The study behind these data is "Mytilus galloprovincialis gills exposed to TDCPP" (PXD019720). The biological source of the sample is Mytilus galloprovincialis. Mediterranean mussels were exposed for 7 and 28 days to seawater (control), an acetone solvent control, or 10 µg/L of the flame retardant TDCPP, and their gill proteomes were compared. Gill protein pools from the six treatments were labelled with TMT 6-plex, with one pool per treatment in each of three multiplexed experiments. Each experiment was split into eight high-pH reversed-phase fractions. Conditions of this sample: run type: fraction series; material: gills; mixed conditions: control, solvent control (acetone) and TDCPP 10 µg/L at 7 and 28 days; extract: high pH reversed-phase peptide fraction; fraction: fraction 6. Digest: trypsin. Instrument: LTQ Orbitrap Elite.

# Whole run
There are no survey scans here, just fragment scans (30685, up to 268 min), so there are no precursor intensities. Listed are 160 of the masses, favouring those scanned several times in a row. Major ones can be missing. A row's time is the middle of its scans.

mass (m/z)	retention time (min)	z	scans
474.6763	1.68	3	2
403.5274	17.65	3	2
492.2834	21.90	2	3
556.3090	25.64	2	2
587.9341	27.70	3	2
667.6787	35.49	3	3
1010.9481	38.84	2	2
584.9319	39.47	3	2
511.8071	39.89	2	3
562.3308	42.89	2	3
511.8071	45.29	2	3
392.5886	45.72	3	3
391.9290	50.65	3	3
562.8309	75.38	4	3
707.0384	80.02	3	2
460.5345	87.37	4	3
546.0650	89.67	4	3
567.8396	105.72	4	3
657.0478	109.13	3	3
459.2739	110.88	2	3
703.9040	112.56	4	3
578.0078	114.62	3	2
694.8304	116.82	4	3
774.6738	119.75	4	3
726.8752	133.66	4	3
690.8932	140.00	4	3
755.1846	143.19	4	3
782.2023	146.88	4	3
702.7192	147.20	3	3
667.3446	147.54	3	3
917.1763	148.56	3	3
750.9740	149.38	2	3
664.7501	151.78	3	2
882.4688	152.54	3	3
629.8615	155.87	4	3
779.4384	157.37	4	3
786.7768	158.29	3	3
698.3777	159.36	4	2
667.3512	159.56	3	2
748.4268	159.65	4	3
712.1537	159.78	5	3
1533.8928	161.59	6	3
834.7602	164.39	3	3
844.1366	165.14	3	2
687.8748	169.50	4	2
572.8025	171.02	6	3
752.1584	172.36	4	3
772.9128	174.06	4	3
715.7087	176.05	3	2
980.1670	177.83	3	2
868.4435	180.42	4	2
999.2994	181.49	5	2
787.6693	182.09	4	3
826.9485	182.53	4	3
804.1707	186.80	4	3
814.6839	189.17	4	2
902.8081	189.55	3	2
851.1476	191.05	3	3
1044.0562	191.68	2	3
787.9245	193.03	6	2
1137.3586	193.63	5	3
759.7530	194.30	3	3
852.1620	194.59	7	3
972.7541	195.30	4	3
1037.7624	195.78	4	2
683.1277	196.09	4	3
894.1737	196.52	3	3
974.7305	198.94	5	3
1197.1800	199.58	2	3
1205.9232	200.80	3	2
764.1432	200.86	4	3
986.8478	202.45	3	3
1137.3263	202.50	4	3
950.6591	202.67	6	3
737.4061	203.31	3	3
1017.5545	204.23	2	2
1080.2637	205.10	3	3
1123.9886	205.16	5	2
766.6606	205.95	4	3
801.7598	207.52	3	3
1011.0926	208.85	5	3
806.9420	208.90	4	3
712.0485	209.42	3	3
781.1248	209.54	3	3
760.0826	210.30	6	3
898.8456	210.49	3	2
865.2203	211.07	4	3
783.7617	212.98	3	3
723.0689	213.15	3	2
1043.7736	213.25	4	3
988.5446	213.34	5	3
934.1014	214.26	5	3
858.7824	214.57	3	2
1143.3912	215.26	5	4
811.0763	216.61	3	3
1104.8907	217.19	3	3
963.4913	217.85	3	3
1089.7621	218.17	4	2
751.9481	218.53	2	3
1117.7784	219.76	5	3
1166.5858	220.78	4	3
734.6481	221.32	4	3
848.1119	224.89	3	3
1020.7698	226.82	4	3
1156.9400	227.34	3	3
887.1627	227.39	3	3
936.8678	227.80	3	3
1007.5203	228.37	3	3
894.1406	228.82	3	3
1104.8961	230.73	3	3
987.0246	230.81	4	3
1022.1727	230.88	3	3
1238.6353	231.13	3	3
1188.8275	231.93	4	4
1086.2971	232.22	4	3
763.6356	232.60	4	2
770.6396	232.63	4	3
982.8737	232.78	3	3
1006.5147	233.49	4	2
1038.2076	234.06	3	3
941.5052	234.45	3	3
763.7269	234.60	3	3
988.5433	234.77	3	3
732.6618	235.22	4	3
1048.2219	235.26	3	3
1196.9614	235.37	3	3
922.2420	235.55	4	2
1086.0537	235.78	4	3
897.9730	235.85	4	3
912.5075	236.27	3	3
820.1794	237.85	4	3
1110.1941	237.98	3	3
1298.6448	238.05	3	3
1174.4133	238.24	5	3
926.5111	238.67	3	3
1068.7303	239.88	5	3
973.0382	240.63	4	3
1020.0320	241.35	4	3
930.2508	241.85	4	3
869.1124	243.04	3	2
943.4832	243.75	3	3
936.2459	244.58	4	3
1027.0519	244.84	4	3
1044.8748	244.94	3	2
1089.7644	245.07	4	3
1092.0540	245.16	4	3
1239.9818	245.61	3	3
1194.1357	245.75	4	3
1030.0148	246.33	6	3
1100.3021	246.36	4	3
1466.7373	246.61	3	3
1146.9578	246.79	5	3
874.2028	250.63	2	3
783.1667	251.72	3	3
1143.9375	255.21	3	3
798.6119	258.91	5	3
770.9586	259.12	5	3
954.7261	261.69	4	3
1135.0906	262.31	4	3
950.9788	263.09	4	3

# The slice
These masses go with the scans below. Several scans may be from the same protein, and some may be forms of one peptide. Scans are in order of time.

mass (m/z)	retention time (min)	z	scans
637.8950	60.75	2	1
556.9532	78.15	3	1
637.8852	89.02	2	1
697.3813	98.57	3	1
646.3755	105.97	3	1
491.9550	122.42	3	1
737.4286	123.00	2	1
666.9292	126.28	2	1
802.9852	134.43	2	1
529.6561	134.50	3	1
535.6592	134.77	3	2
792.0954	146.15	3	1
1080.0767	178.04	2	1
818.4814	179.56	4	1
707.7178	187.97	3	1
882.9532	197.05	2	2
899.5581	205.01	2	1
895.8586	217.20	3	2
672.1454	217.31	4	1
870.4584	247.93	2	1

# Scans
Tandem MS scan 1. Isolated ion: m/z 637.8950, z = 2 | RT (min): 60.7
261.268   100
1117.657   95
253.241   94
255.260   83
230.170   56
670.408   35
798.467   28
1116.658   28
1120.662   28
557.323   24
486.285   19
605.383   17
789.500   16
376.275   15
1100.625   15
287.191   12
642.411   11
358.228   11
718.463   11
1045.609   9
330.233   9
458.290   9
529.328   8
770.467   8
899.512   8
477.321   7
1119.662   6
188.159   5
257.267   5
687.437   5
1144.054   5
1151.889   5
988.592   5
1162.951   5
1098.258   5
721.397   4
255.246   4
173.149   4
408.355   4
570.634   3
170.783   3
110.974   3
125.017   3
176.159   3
Peak labels:
intact tag 230.17
b1 287.19
a2 330.23
b2 358.23
y1 376.28
a3 458.29
y2 477.32
b3 486.29
a4 529.33
b4 557.32
y3 605.38
a5 642.41
b5 670.41
y4 718.46
a6 770.47
y5 789.50
b6 798.47
b7 899.51
y7 988.59
Peptide: (+229.16)-GAQALQTK(+229.16)
Probability correct: 99%
Source protein: Dynein heavy chain, axonemal (MGAL_10B002493, A0A8B6FN07)

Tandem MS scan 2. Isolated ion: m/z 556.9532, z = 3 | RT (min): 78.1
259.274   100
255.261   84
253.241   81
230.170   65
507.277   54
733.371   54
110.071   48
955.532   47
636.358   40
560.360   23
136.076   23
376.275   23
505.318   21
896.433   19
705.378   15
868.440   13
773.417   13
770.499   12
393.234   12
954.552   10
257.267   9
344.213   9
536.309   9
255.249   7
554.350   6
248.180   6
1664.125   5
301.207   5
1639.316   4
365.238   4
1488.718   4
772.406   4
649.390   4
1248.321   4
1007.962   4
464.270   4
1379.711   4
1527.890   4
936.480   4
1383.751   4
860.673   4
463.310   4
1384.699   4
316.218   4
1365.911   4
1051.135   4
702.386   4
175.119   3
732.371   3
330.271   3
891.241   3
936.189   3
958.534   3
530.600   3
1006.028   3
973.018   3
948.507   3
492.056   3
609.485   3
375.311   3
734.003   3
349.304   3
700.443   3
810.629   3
Peak labels:
H immonium 110.07
Y immonium 136.08
intact tag 230.17
a1 365.24
y1 376.28
b1 393.23
y2 505.32
b2 507.28
y3 636.36
a4 705.38
b4 733.37
y4 773.42
a5 868.44
b5 896.43
y5 936.48
Peptide: (+229.16)-YNPEYHMEK(+229.16)
Probability correct: 99%
Source protein: Dynein heavy chain, axonemal (MGAL_10B002493, A0A8B6FN07)

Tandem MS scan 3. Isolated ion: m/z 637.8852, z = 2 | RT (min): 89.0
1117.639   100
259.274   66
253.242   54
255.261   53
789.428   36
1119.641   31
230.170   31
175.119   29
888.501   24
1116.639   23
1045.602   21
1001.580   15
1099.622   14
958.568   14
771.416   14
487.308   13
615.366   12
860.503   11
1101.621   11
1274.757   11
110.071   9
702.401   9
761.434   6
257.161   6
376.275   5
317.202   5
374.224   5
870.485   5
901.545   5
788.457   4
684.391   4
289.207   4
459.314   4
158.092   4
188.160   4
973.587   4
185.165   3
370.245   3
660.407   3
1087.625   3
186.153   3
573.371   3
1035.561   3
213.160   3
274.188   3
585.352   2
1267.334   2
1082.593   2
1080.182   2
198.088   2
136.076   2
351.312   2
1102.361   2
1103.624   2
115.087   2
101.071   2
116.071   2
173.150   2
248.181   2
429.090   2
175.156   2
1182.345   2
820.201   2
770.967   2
Peak labels:
Q immonium 101.07
y1-17 158.09
y1 175.12
intact tag 230.17
y2-17 257.16
y2 274.19
a1 289.21
b1 317.20
y3-17 370.25
b2 374.22
a3 459.31
b3 487.31
y5 573.37
b4 615.37
y6 660.41
b5-18 684.39
b5 702.40
a6 761.43
b6-18 771.42
y7 788.46
b6 789.43
a7 860.50
b7-18 870.49
b7 888.50
y8 901.55
y9 958.57
a8 973.59
b8 1001.58
prec 1274.76
Peptide: (+229.16)-SGLQSSVLVR
Probability correct: 99%
Source protein: Dynein heavy chain, axonemal (MGAL_10B002493, A0A8B6FN07)

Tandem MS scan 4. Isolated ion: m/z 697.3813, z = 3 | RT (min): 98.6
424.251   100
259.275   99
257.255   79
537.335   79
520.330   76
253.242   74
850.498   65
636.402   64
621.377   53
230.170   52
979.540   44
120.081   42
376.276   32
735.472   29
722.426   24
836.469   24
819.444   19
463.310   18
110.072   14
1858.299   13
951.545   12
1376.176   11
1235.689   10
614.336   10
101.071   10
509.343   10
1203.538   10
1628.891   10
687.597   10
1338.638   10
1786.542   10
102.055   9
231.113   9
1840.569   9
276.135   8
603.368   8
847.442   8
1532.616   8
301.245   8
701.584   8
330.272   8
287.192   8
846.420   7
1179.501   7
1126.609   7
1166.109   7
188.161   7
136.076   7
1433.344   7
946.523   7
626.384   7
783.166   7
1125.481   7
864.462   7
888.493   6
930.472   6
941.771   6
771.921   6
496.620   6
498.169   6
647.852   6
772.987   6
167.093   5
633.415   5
Peak labels:
Q immonium 101.07
E immonium 102.06
H immonium 110.07
F immonium 120.08
intact tag 230.17
internal FQ 276.14
b1 287.19
y1 376.28
b2 424.25
y2 463.31
a3 509.34
y3 520.33
b3 537.34
y4-18 603.37
y4 621.38
b4 636.40
y5 722.43
b5 735.47
y6-17 819.44
y6 836.47
b6 850.50
y7-18 946.52
a7 951.55
b7 979.54
b8 1126.61
y10-17 1338.64
Peptide: (+229.16)-GHIVVDEFQNTTGSK(+229.16)
Probability correct: 99%
Source protein: Glutathione reductase (MGAL_10B029158, A0A8B6DU33)

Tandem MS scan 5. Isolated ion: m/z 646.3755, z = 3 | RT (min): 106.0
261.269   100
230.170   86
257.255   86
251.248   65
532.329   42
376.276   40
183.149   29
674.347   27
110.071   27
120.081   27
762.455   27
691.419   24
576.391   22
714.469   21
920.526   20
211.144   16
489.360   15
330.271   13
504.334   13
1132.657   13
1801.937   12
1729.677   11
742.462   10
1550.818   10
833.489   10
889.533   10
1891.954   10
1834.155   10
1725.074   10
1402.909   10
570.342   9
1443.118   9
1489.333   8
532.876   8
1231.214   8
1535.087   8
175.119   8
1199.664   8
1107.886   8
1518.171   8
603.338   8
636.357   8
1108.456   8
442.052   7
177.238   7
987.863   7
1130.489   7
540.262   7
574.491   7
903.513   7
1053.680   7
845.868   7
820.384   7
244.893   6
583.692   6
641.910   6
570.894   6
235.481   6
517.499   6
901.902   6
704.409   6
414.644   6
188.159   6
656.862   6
Peak labels:
F immonium 120.08
intact tag 230.17
y1 376.28
y2 489.36
a3 504.33
b3 532.33
y3 576.39
y4 691.42
a5 714.47
b5 742.46
y5 762.46
y6 833.49
b6 889.53
y7 920.53
Peptide: SSK(+229.16)PIFQSAADSLK(+229.16)
Probability correct: 99%
Source protein: Protein disulfide isomerase family A, member 5 (MGAL_10B034982, A0A8B6H751)

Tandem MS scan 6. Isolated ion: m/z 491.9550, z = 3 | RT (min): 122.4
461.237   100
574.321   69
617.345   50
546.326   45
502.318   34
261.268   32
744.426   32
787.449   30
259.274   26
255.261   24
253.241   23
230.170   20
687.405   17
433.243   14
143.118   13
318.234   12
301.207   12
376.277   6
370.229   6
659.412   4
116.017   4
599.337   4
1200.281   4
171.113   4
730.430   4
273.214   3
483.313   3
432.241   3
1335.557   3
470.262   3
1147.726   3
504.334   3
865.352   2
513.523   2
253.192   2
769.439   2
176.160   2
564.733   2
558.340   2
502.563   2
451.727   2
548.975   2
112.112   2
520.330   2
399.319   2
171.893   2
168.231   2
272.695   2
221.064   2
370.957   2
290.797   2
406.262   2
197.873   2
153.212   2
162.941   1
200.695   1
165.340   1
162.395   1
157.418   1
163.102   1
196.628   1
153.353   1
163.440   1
Peak labels:
internal IG-28 143.12
internal IG 171.11
intact tag 230.17
a1 273.21
b1 301.21
y1 376.28
a2 433.24
b2 461.24
y3 502.32
a3 546.33
b3 574.32
y4-18 599.34
y4 617.35
a4 659.41
b4 687.41
y5 730.43
b5 744.43
y6-18 769.44
y6 787.45
Peptide: (+229.16)-AC(+57.02)IIGLDGS(-18.01)K(+229.16)
Probability correct: 80%
Runners-up: (+229.16)-AC(+57.02)IIGLD(-18.01)GSK(+229.16), 10%
Source protein: Profilin (MGAL_10B041021, A0A8B6FT25)

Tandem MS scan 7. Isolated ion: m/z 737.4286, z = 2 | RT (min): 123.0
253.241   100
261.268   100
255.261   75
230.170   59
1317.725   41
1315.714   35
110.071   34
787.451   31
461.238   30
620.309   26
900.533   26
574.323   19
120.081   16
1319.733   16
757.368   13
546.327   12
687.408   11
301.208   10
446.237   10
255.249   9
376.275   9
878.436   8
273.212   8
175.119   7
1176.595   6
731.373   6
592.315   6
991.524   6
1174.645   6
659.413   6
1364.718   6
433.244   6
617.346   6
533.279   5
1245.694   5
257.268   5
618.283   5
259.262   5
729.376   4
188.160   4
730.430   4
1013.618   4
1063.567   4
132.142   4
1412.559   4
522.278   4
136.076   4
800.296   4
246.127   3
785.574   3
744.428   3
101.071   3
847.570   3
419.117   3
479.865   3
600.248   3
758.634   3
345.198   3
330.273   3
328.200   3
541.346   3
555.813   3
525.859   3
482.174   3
Peak labels:
intact tag 230.17
a1 273.21
b1 301.21
y1 376.28
a2 433.24
b2 461.24
a3 546.33
b3 574.32
y4 617.35
a4 659.41
b4 687.41
y5 730.43
b5 744.43
y6 787.45
y7 900.53
y8 1013.62
Peptide: (+229.16)-AC(+57.02)IIGLDGS(-18.01)K(+229.16)
Probability correct: 75%
Runners-up: (+229.16)-AC(+57.02)IIGLD(-18.01)GSK(+229.16), 15%
Source protein: Profilin (MGAL_10B041021, A0A8B6FT25)

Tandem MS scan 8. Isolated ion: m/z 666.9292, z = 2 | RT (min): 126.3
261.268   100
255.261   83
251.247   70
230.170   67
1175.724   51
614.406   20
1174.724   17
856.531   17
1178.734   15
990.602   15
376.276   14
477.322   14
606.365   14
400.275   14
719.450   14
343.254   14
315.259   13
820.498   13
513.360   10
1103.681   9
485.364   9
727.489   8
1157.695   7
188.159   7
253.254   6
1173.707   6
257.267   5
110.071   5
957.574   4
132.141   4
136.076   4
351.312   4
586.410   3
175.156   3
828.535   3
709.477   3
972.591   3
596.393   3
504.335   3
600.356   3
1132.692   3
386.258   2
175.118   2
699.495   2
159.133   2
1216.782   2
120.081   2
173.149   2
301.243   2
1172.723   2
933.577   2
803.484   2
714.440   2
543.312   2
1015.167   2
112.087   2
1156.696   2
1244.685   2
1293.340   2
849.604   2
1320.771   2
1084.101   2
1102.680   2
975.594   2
Peak labels:
intact tag 230.17
a1 315.26
b1 343.25
y1 376.28
b2 400.28
y2 477.32
a3 485.36
b3 513.36
a4 586.41
b4-18 596.39
y3 606.37
b4 614.41
a5 699.50
b5-18 709.48
y4 719.45
b5 727.49
y5 820.50
a6 828.54
b6 856.53
y6 933.58
b7 957.57
y7-18 972.59
y7 990.60
Peptide: (+229.16)-LGLTIETK(+229.16)
Probability correct: 99%
Source protein: Dynein heavy chain, axonemal (MGAL_10B002493, A0A8B6FN07)

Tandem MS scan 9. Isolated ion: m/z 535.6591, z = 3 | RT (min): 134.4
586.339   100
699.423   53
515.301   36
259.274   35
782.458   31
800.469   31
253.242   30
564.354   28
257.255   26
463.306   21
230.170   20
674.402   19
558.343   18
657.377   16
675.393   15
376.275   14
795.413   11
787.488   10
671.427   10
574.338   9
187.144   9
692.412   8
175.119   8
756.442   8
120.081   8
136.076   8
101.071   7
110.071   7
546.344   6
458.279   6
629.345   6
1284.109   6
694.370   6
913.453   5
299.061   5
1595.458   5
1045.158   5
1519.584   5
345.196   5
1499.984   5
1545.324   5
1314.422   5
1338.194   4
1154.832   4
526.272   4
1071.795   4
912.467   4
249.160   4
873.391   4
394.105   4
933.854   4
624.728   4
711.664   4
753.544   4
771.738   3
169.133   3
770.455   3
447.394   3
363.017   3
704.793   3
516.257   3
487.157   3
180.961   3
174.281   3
Peak labels:
Q immonium 101.07
intact tag 230.17
b1 345.20
y1 376.28
b2 458.28
y2 463.31
b3 515.30
y3-18 546.34
a4 558.34
y3 564.35
b4 586.34
a5 671.43
y4-18 674.40
y4 692.41
b5 699.42
b6-18 782.46
y5-18 787.49
b6 800.47
Peptide: (+229.16)-DLGALTLQTSK(+229.16)
Probability correct: 99%
Source protein: Profilin (MGAL_10B041021, A0A8B6FT25)

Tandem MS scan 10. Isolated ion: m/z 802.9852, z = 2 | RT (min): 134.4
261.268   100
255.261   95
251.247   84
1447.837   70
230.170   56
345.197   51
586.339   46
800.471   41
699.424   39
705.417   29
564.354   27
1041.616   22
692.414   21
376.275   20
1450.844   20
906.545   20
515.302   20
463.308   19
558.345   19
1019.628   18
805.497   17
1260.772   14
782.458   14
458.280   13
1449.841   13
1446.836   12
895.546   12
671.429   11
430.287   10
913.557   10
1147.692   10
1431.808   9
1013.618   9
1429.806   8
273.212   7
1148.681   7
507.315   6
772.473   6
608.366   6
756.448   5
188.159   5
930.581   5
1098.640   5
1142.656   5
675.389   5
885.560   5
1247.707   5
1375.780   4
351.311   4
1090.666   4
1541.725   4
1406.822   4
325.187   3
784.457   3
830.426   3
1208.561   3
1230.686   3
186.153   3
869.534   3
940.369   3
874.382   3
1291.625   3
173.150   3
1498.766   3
The same neutral mass as scan 9, in a different charge state and at about the same time. Shared peaks include scan 9's b3, b4, b5, b6, y1, y2, y3 and y4.
Peak labels:
intact tag 230.17
b1 345.20
y1 376.28
a2 430.29
b2 458.28
y2 463.31
b3 515.30
a4 558.35
y3 564.35
b4 586.34
a5 671.43
y4-17 675.39
y4 692.41
b5 699.42
a6 772.47
b6-18 782.46
b6 800.47
y5 805.50
a7 885.56
b7-18 895.55
y6 906.55
b7 913.56
a8 1013.62
y7 1019.63
b8 1041.62
y8 1090.67
b9 1142.66
y9 1147.69
y10 1260.77
Peptide: (+229.16)-DLGALTLQTSK(+229.16)
Probability correct: 99%
Source protein: Profilin (MGAL_10B041021, A0A8B6FT25)

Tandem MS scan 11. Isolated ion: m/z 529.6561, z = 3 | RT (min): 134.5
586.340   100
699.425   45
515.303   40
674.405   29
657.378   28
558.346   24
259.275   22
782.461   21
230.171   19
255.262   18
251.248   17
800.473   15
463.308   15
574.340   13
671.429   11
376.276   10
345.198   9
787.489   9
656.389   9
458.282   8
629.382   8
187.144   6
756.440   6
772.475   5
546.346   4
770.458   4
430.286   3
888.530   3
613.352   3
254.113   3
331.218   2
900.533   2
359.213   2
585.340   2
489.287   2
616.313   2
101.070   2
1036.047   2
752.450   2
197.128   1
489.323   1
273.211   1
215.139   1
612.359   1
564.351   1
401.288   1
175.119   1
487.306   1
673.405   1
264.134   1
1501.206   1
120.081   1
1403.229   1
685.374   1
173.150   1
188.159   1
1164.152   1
Compared with scan 9, the neutral mass is about 18.01 Da lighter. Shared peaks include scan 9's b1, b2, b3, b4, b5, b6, y1 and y2. Shifted by that mass: that scan's y3 to 546.35, y4 to 674.41.
Peak labels:
Q immonium 101.07
internal LT-28 187.14
internal LT-18 197.13
internal LT 215.14
intact tag 230.17
b1 345.20
y1 376.28
a2 430.29
b2 458.28
y2 463.31
a3 487.31
b3 515.30
y3 546.35
a4 558.35
b4 586.34
y4-18 656.39
y4-17 657.38
a5 671.43
y4 674.41
b5 699.43
y5-17 770.46
a6 772.48
b6-18 782.46
y5 787.49
b6 800.47
y6 888.53
Peptide: (+229.16)-DLGALTLQT(-18.01)SK(+229.16)
Probability correct: 80%
Source protein: Profilin (MGAL_10B041021, A0A8B6FT25), if the peptide is right

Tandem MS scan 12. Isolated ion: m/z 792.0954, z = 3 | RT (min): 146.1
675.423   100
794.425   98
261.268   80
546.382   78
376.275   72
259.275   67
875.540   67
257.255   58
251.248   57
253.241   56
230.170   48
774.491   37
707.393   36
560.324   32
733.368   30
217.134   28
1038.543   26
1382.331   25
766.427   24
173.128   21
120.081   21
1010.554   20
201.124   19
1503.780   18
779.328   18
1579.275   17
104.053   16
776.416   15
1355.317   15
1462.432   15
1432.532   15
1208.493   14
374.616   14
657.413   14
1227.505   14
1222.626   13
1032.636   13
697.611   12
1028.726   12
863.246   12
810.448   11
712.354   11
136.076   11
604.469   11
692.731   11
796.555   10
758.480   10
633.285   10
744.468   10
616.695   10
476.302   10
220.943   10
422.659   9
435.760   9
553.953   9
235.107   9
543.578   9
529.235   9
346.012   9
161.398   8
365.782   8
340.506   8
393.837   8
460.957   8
Peak labels:
M immonium 104.05
F immonium 120.08
intact tag 230.17
y1 376.28
y3 546.38
b3 560.32
y4-18 657.41
y4 675.42
b4 707.39
a5 766.43
y5 774.49
b5-18 776.42
b5 794.43
y6 875.54
a7 1010.55
b7 1038.54
Peptide: SK(+229.16)DFSPFMSSGVTVEGIK(+229.16)
Probability correct: 99%
Source protein: Profilin (MGAL_10B041021, A0A8B6FT25)

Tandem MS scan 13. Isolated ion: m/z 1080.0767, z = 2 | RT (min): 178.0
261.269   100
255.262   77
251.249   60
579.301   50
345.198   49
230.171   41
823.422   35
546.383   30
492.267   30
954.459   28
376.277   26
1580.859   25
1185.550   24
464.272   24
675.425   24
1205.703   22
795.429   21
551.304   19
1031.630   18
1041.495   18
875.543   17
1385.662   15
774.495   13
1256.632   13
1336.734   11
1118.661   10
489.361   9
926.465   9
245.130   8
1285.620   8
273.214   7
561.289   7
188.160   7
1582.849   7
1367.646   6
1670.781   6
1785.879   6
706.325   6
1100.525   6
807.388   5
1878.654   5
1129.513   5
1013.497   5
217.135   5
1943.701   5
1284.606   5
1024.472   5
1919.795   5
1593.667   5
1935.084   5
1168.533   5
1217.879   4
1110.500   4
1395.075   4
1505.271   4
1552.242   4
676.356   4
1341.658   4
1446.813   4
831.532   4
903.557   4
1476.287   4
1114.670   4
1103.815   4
Against scan 12, this peptide measures about 215.13 Da lighter. The peaks in common include that scan's y1, y3, y4, y5 and y6. Shifted by that mass: scan 12's b3 to 345.20 (b1 here), b4 to 492.27 (b2 here), b5 to 579.30 (b3 here), b7 to 823.42 (b5 here).
Peak labels:
internal PF-28 217.14
intact tag 230.17
internal PF 245.13
b1 345.20
y1 376.28
a2 464.27
y2 489.36
b2 492.27
y3 546.38
a3 551.30
b3-18 561.29
b3 579.30
y4 675.43
b4 676.36
y5 774.50
a5 795.43
b5 823.42
y6 875.54
a6 926.47
b6 954.46
a7 1013.50
y8 1031.63
b7 1041.50
y9 1118.66
b9 1185.55
y10 1205.70
b10 1284.61
y11 1336.73
b11-18 1367.65
b11 1385.66
y13 1580.86
Peptide: (+229.16)-DFSPFMSSGVTVEGIK(+229.16)
Probability correct: 99%
Source protein: Profilin (MGAL_10B041021, A0A8B6FT25)

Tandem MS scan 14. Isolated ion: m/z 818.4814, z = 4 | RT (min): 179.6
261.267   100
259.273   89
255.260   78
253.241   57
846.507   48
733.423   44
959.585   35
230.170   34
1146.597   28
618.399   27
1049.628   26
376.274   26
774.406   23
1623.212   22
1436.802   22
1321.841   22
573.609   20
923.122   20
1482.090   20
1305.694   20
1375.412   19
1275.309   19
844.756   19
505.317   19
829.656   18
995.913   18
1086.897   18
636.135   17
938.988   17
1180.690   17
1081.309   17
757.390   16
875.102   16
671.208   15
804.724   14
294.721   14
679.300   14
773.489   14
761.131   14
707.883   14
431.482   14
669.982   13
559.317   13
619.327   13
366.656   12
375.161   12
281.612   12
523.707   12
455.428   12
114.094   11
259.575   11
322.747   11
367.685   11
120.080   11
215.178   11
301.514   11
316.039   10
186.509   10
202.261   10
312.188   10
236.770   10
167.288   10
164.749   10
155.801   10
Peak labels:
intact tag 230.17
y1 376.27
y2 505.32
y3 618.40
y4 733.42
y5 846.51
y6 959.59
b5 1049.63
Peptide: (+229.16)-K(+229.16)YIADTLGDK(+229.16)YAEGVILDLEK(+229.16)
Probability correct: 90%
Source protein: Dynein heavy chain, axonemal (MGAL_10B002493, A0A8B6FN07)

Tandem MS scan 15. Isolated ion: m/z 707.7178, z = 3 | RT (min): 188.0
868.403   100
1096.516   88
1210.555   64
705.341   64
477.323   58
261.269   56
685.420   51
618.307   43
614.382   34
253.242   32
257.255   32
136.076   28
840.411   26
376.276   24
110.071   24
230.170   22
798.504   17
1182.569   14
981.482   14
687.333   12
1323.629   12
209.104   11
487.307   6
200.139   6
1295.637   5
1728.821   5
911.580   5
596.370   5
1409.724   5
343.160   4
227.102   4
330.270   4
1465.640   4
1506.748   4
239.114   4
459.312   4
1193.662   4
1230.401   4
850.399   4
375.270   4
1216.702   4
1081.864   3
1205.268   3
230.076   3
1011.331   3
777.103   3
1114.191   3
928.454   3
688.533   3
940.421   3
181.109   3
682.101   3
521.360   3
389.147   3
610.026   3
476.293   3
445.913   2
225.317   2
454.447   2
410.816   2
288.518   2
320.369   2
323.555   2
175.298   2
Peak labels:
H immonium 110.07
Y immonium 136.08
internal AH-28 181.11
internal AH 209.10
internal DN 230.08
intact tag 230.17
internal HT 239.11
internal IDN 343.16
y1 376.28
internal WDS 389.15
y2-18 459.31
y2 477.32
y3-18 596.37
y3 614.38
b3 618.31
y4 685.42
b4-18 687.33
b4 705.34
y5 798.50
a5 840.41
b5-18 850.40
b5 868.40
y6 911.58
b6 981.48
b7 1096.52
a8 1182.57
b8 1210.56
Peptide: (+229.16)-SWDSYIDNLIAHTK(+229.16)
Probability correct: 99%
Source protein: Profilin (MGAL_10B041021, A0A8B6FT25)

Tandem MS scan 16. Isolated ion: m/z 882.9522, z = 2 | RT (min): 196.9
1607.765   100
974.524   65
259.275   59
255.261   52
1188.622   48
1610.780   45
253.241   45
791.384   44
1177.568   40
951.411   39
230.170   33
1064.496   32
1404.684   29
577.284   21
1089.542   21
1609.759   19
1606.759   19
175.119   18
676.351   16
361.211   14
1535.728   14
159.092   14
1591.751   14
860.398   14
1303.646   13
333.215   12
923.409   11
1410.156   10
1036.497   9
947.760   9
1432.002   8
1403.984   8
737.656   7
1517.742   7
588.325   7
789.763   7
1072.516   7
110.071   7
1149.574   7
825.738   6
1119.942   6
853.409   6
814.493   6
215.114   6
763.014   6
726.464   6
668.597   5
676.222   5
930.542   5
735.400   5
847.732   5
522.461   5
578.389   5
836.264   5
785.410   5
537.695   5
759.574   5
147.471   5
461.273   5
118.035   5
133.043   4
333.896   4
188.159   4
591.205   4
Peak labels:
C(cam) immonium 133.04
W immonium 159.09
y1 175.12
y2-17 215.11
intact tag 230.17
a1 333.22
b1 361.21
b3 577.28
y5 588.33
b4 676.35
b5 791.38
y7 814.49
b6 951.41
y8 974.52
a7 1036.50
b7 1064.50
y9-17 1072.52
y9 1089.54
b8 1177.57
y10 1188.62
y11 1303.65
y12 1404.68
Peptide: (+229.16)-MTDVDC(+57.02)LLWAVGR
Probability correct: 99%
Source protein: Glutathione reductase (MGAL_10B029158, A0A8B6DU33)

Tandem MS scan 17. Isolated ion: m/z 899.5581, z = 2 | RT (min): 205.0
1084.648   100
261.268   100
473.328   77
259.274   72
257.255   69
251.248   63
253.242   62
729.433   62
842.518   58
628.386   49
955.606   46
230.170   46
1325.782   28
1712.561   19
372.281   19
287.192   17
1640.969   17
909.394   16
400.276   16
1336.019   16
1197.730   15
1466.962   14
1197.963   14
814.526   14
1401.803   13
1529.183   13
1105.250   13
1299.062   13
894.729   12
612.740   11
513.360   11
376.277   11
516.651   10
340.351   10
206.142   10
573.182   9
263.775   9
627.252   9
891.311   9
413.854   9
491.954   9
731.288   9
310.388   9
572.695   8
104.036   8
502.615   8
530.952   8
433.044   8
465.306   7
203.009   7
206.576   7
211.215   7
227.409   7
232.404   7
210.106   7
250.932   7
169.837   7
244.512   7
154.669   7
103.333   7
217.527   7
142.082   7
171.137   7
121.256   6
Peak labels:
intact tag 230.17
b1 287.19
a2 372.28
y1 376.28
b2 400.28
y2 473.33
b3 513.36
b4 628.39
b5 729.43
a6 814.53
b6 842.52
b7 955.61
b8 1084.65
b9 1197.73
b10 1325.78
Peptide: (+229.16)-GILDTILEIQPK(+229.16)
Probability correct: 99%
Source protein: Dynein heavy chain, axonemal (MGAL_10B002493, A0A8B6FN07)

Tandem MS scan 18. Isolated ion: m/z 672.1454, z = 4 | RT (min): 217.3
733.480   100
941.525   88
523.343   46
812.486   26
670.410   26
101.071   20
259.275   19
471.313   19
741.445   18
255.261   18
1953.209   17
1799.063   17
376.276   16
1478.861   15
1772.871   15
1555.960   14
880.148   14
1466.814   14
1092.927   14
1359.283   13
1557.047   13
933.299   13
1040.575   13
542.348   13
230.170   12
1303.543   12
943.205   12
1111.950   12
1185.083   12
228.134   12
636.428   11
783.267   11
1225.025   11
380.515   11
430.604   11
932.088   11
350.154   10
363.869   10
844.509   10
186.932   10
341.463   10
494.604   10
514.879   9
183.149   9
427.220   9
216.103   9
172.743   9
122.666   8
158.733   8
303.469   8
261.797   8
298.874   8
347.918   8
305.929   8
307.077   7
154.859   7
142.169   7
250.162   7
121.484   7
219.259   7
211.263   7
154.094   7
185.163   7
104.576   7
Peak labels:
Q immonium 101.07
internal VQ 228.13
intact tag 230.17
y1 376.28
b2 471.31
y2 523.34
b3 542.35
y3 636.43
b4 670.41
y4 733.48
b5 741.45
b6 812.49
y5-17 844.51
b7 941.53
b12-17 1466.81
Peptide: (+229.16)-LQAQAAEVQTTLLEVQPLFK(+229.16)
Probability correct: 99%
Source protein: Dynein heavy chain, axonemal (MGAL_10B002493, A0A8B6FN07)

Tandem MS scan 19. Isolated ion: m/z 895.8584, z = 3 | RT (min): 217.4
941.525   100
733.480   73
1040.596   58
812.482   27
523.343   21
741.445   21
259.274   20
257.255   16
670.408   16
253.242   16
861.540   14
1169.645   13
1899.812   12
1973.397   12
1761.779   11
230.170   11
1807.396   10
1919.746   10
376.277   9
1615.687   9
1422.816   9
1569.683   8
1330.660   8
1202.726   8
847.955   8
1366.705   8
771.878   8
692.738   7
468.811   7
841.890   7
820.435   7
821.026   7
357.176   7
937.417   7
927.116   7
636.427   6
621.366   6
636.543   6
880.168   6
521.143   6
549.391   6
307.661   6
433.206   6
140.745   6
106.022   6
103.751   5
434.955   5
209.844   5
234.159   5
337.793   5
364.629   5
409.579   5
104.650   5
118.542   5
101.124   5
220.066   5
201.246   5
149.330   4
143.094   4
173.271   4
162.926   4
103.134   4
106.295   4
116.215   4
The same neutral mass as scan 18, in a different charge state and at about the same time. The peaks in common include scan 18's b4, b5, b6, b7, y1, y2, y3 and y4.
Peak labels:
intact tag 230.17
internal EVQ 357.18
y1 376.28
y2 523.34
y3 636.43
b4 670.41
y4 733.48
b5 741.45
b6 812.48
y5 861.54
b7 941.53
b8 1040.60
y8 1202.73
Peptide: (+229.16)-LQAQAAEVQTTLLEVQPLFK(+229.16)
Probability correct: 99%
Source protein: Dynein heavy chain, axonemal (MGAL_10B002493, A0A8B6FN07)

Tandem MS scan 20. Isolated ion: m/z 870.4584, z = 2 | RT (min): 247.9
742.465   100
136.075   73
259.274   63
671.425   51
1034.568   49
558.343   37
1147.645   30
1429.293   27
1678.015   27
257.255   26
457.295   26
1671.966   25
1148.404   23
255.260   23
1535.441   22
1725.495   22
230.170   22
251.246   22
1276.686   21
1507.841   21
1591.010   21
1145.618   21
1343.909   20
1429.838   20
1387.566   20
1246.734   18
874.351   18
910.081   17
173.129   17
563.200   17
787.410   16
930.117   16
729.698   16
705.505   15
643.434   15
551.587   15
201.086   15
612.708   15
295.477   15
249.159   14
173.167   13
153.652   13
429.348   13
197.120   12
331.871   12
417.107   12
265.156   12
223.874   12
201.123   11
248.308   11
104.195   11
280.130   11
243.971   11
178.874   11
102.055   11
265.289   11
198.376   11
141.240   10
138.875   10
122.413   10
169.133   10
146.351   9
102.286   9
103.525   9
Peak labels:
E immonium 102.06
Y immonium 136.08
intact tag 230.17
b3 457.30
b4 558.34
a5 643.43
b5 671.43
b6 742.47
b8 1034.57
b9 1147.65
b10 1276.69
Peptide: (+229.16)-GVATIAEYLESLNM
Probability correct: 99%
Source protein: Profilin (MGAL_10B041021, A0A8B6FT25)

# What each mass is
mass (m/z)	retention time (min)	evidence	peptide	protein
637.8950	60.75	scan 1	(+229.16)-GAQALQTK(+229.16)	Dynein heavy chain, axonemal (A0A8B6FN07)
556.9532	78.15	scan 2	(+229.16)-YNPEYHMEK(+229.16)	Dynein heavy chain, axonemal (A0A8B6FN07)
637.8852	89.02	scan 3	(+229.16)-SGLQSSVLVR	Dynein heavy chain, axonemal (A0A8B6FN07)
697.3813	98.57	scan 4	(+229.16)-GHIVVDEFQNTTGSK(+229.16)	Glutathione reductase (A0A8B6DU33)
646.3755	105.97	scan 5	SSK(+229.16)PIFQSAADSLK(+229.16)	Protein disulfide isomerase family A, member 5 (A0A8B6H751)
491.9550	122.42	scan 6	(+229.16)-AC(+57.02)IIGLDGS(-18.01)K(+229.16) (site uncertain)	Profilin (A0A8B6FT25)
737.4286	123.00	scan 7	(+229.16)-AC(+57.02)IIGLDGS(-18.01)K(+229.16) (site uncertain)	Profilin (A0A8B6FT25)
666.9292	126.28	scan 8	(+229.16)-LGLTIETK(+229.16)	Dynein heavy chain, axonemal (A0A8B6FN07)
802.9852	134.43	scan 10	(+229.16)-DLGALTLQTSK(+229.16)	Profilin (A0A8B6FT25)
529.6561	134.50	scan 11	(+229.16)-DLGALTLQT(-18.01)SK(+229.16) (uncertain)	Profilin (A0A8B6FT25), if the peptide is right
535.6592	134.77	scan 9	(+229.16)-DLGALTLQTSK(+229.16)	Profilin (A0A8B6FT25)
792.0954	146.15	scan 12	SK(+229.16)DFSPFMSSGVTVEGIK(+229.16)	Profilin (A0A8B6FT25)
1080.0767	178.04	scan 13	(+229.16)-DFSPFMSSGVTVEGIK(+229.16)	Profilin (A0A8B6FT25)
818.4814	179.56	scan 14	(+229.16)-K(+229.16)YIADTLGDK(+229.16)YAEGVILDLEK(+229.16)	Dynein heavy chain, axonemal (A0A8B6FN07)
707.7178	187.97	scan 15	(+229.16)-SWDSYIDNLIAHTK(+229.16)	Profilin (A0A8B6FT25)
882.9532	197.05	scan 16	(+229.16)-MTDVDC(+57.02)LLWAVGR	Glutathione reductase (A0A8B6DU33)
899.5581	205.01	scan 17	(+229.16)-GILDTILEIQPK(+229.16)	Dynein heavy chain, axonemal (A0A8B6FN07)
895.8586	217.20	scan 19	(+229.16)-LQAQAAEVQTTLLEVQPLFK(+229.16)	Dynein heavy chain, axonemal (A0A8B6FN07)
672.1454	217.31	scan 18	(+229.16)-LQAQAAEVQTTLLEVQPLFK(+229.16)	Dynein heavy chain, axonemal (A0A8B6FN07)
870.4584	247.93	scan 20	(+229.16)-GVATIAEYLESLNM	Profilin (A0A8B6FT25)

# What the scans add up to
- Scans 1, 2, 3, 8, 14, 17, 18 and 19: 7 peptides of Dynein heavy chain, axonemal (MGAL_10B002493, A0A8B6FN07). These scans cover residues 50-59, 225-232, 564-571, 669-688, 1948-1956, 3355-3375 and 3672-3683 of its 3966 residues.
- Scans 4 and 16: 2 peptides of Glutathione reductase (MGAL_10B029158, A0A8B6DU33). These scans cover residues 264-276 and 296-310 of its 463 residues.
- Scans 6, 7, 9, 10, 12, 13, 15 and 20: 6 peptides of Profilin (MGAL_10B041021, A0A8B6FT25). These scans cover residues 2-15, 26-35, 61-78, 96-106 and 126-139 of its 139 residues. Scan 11 may belong here too.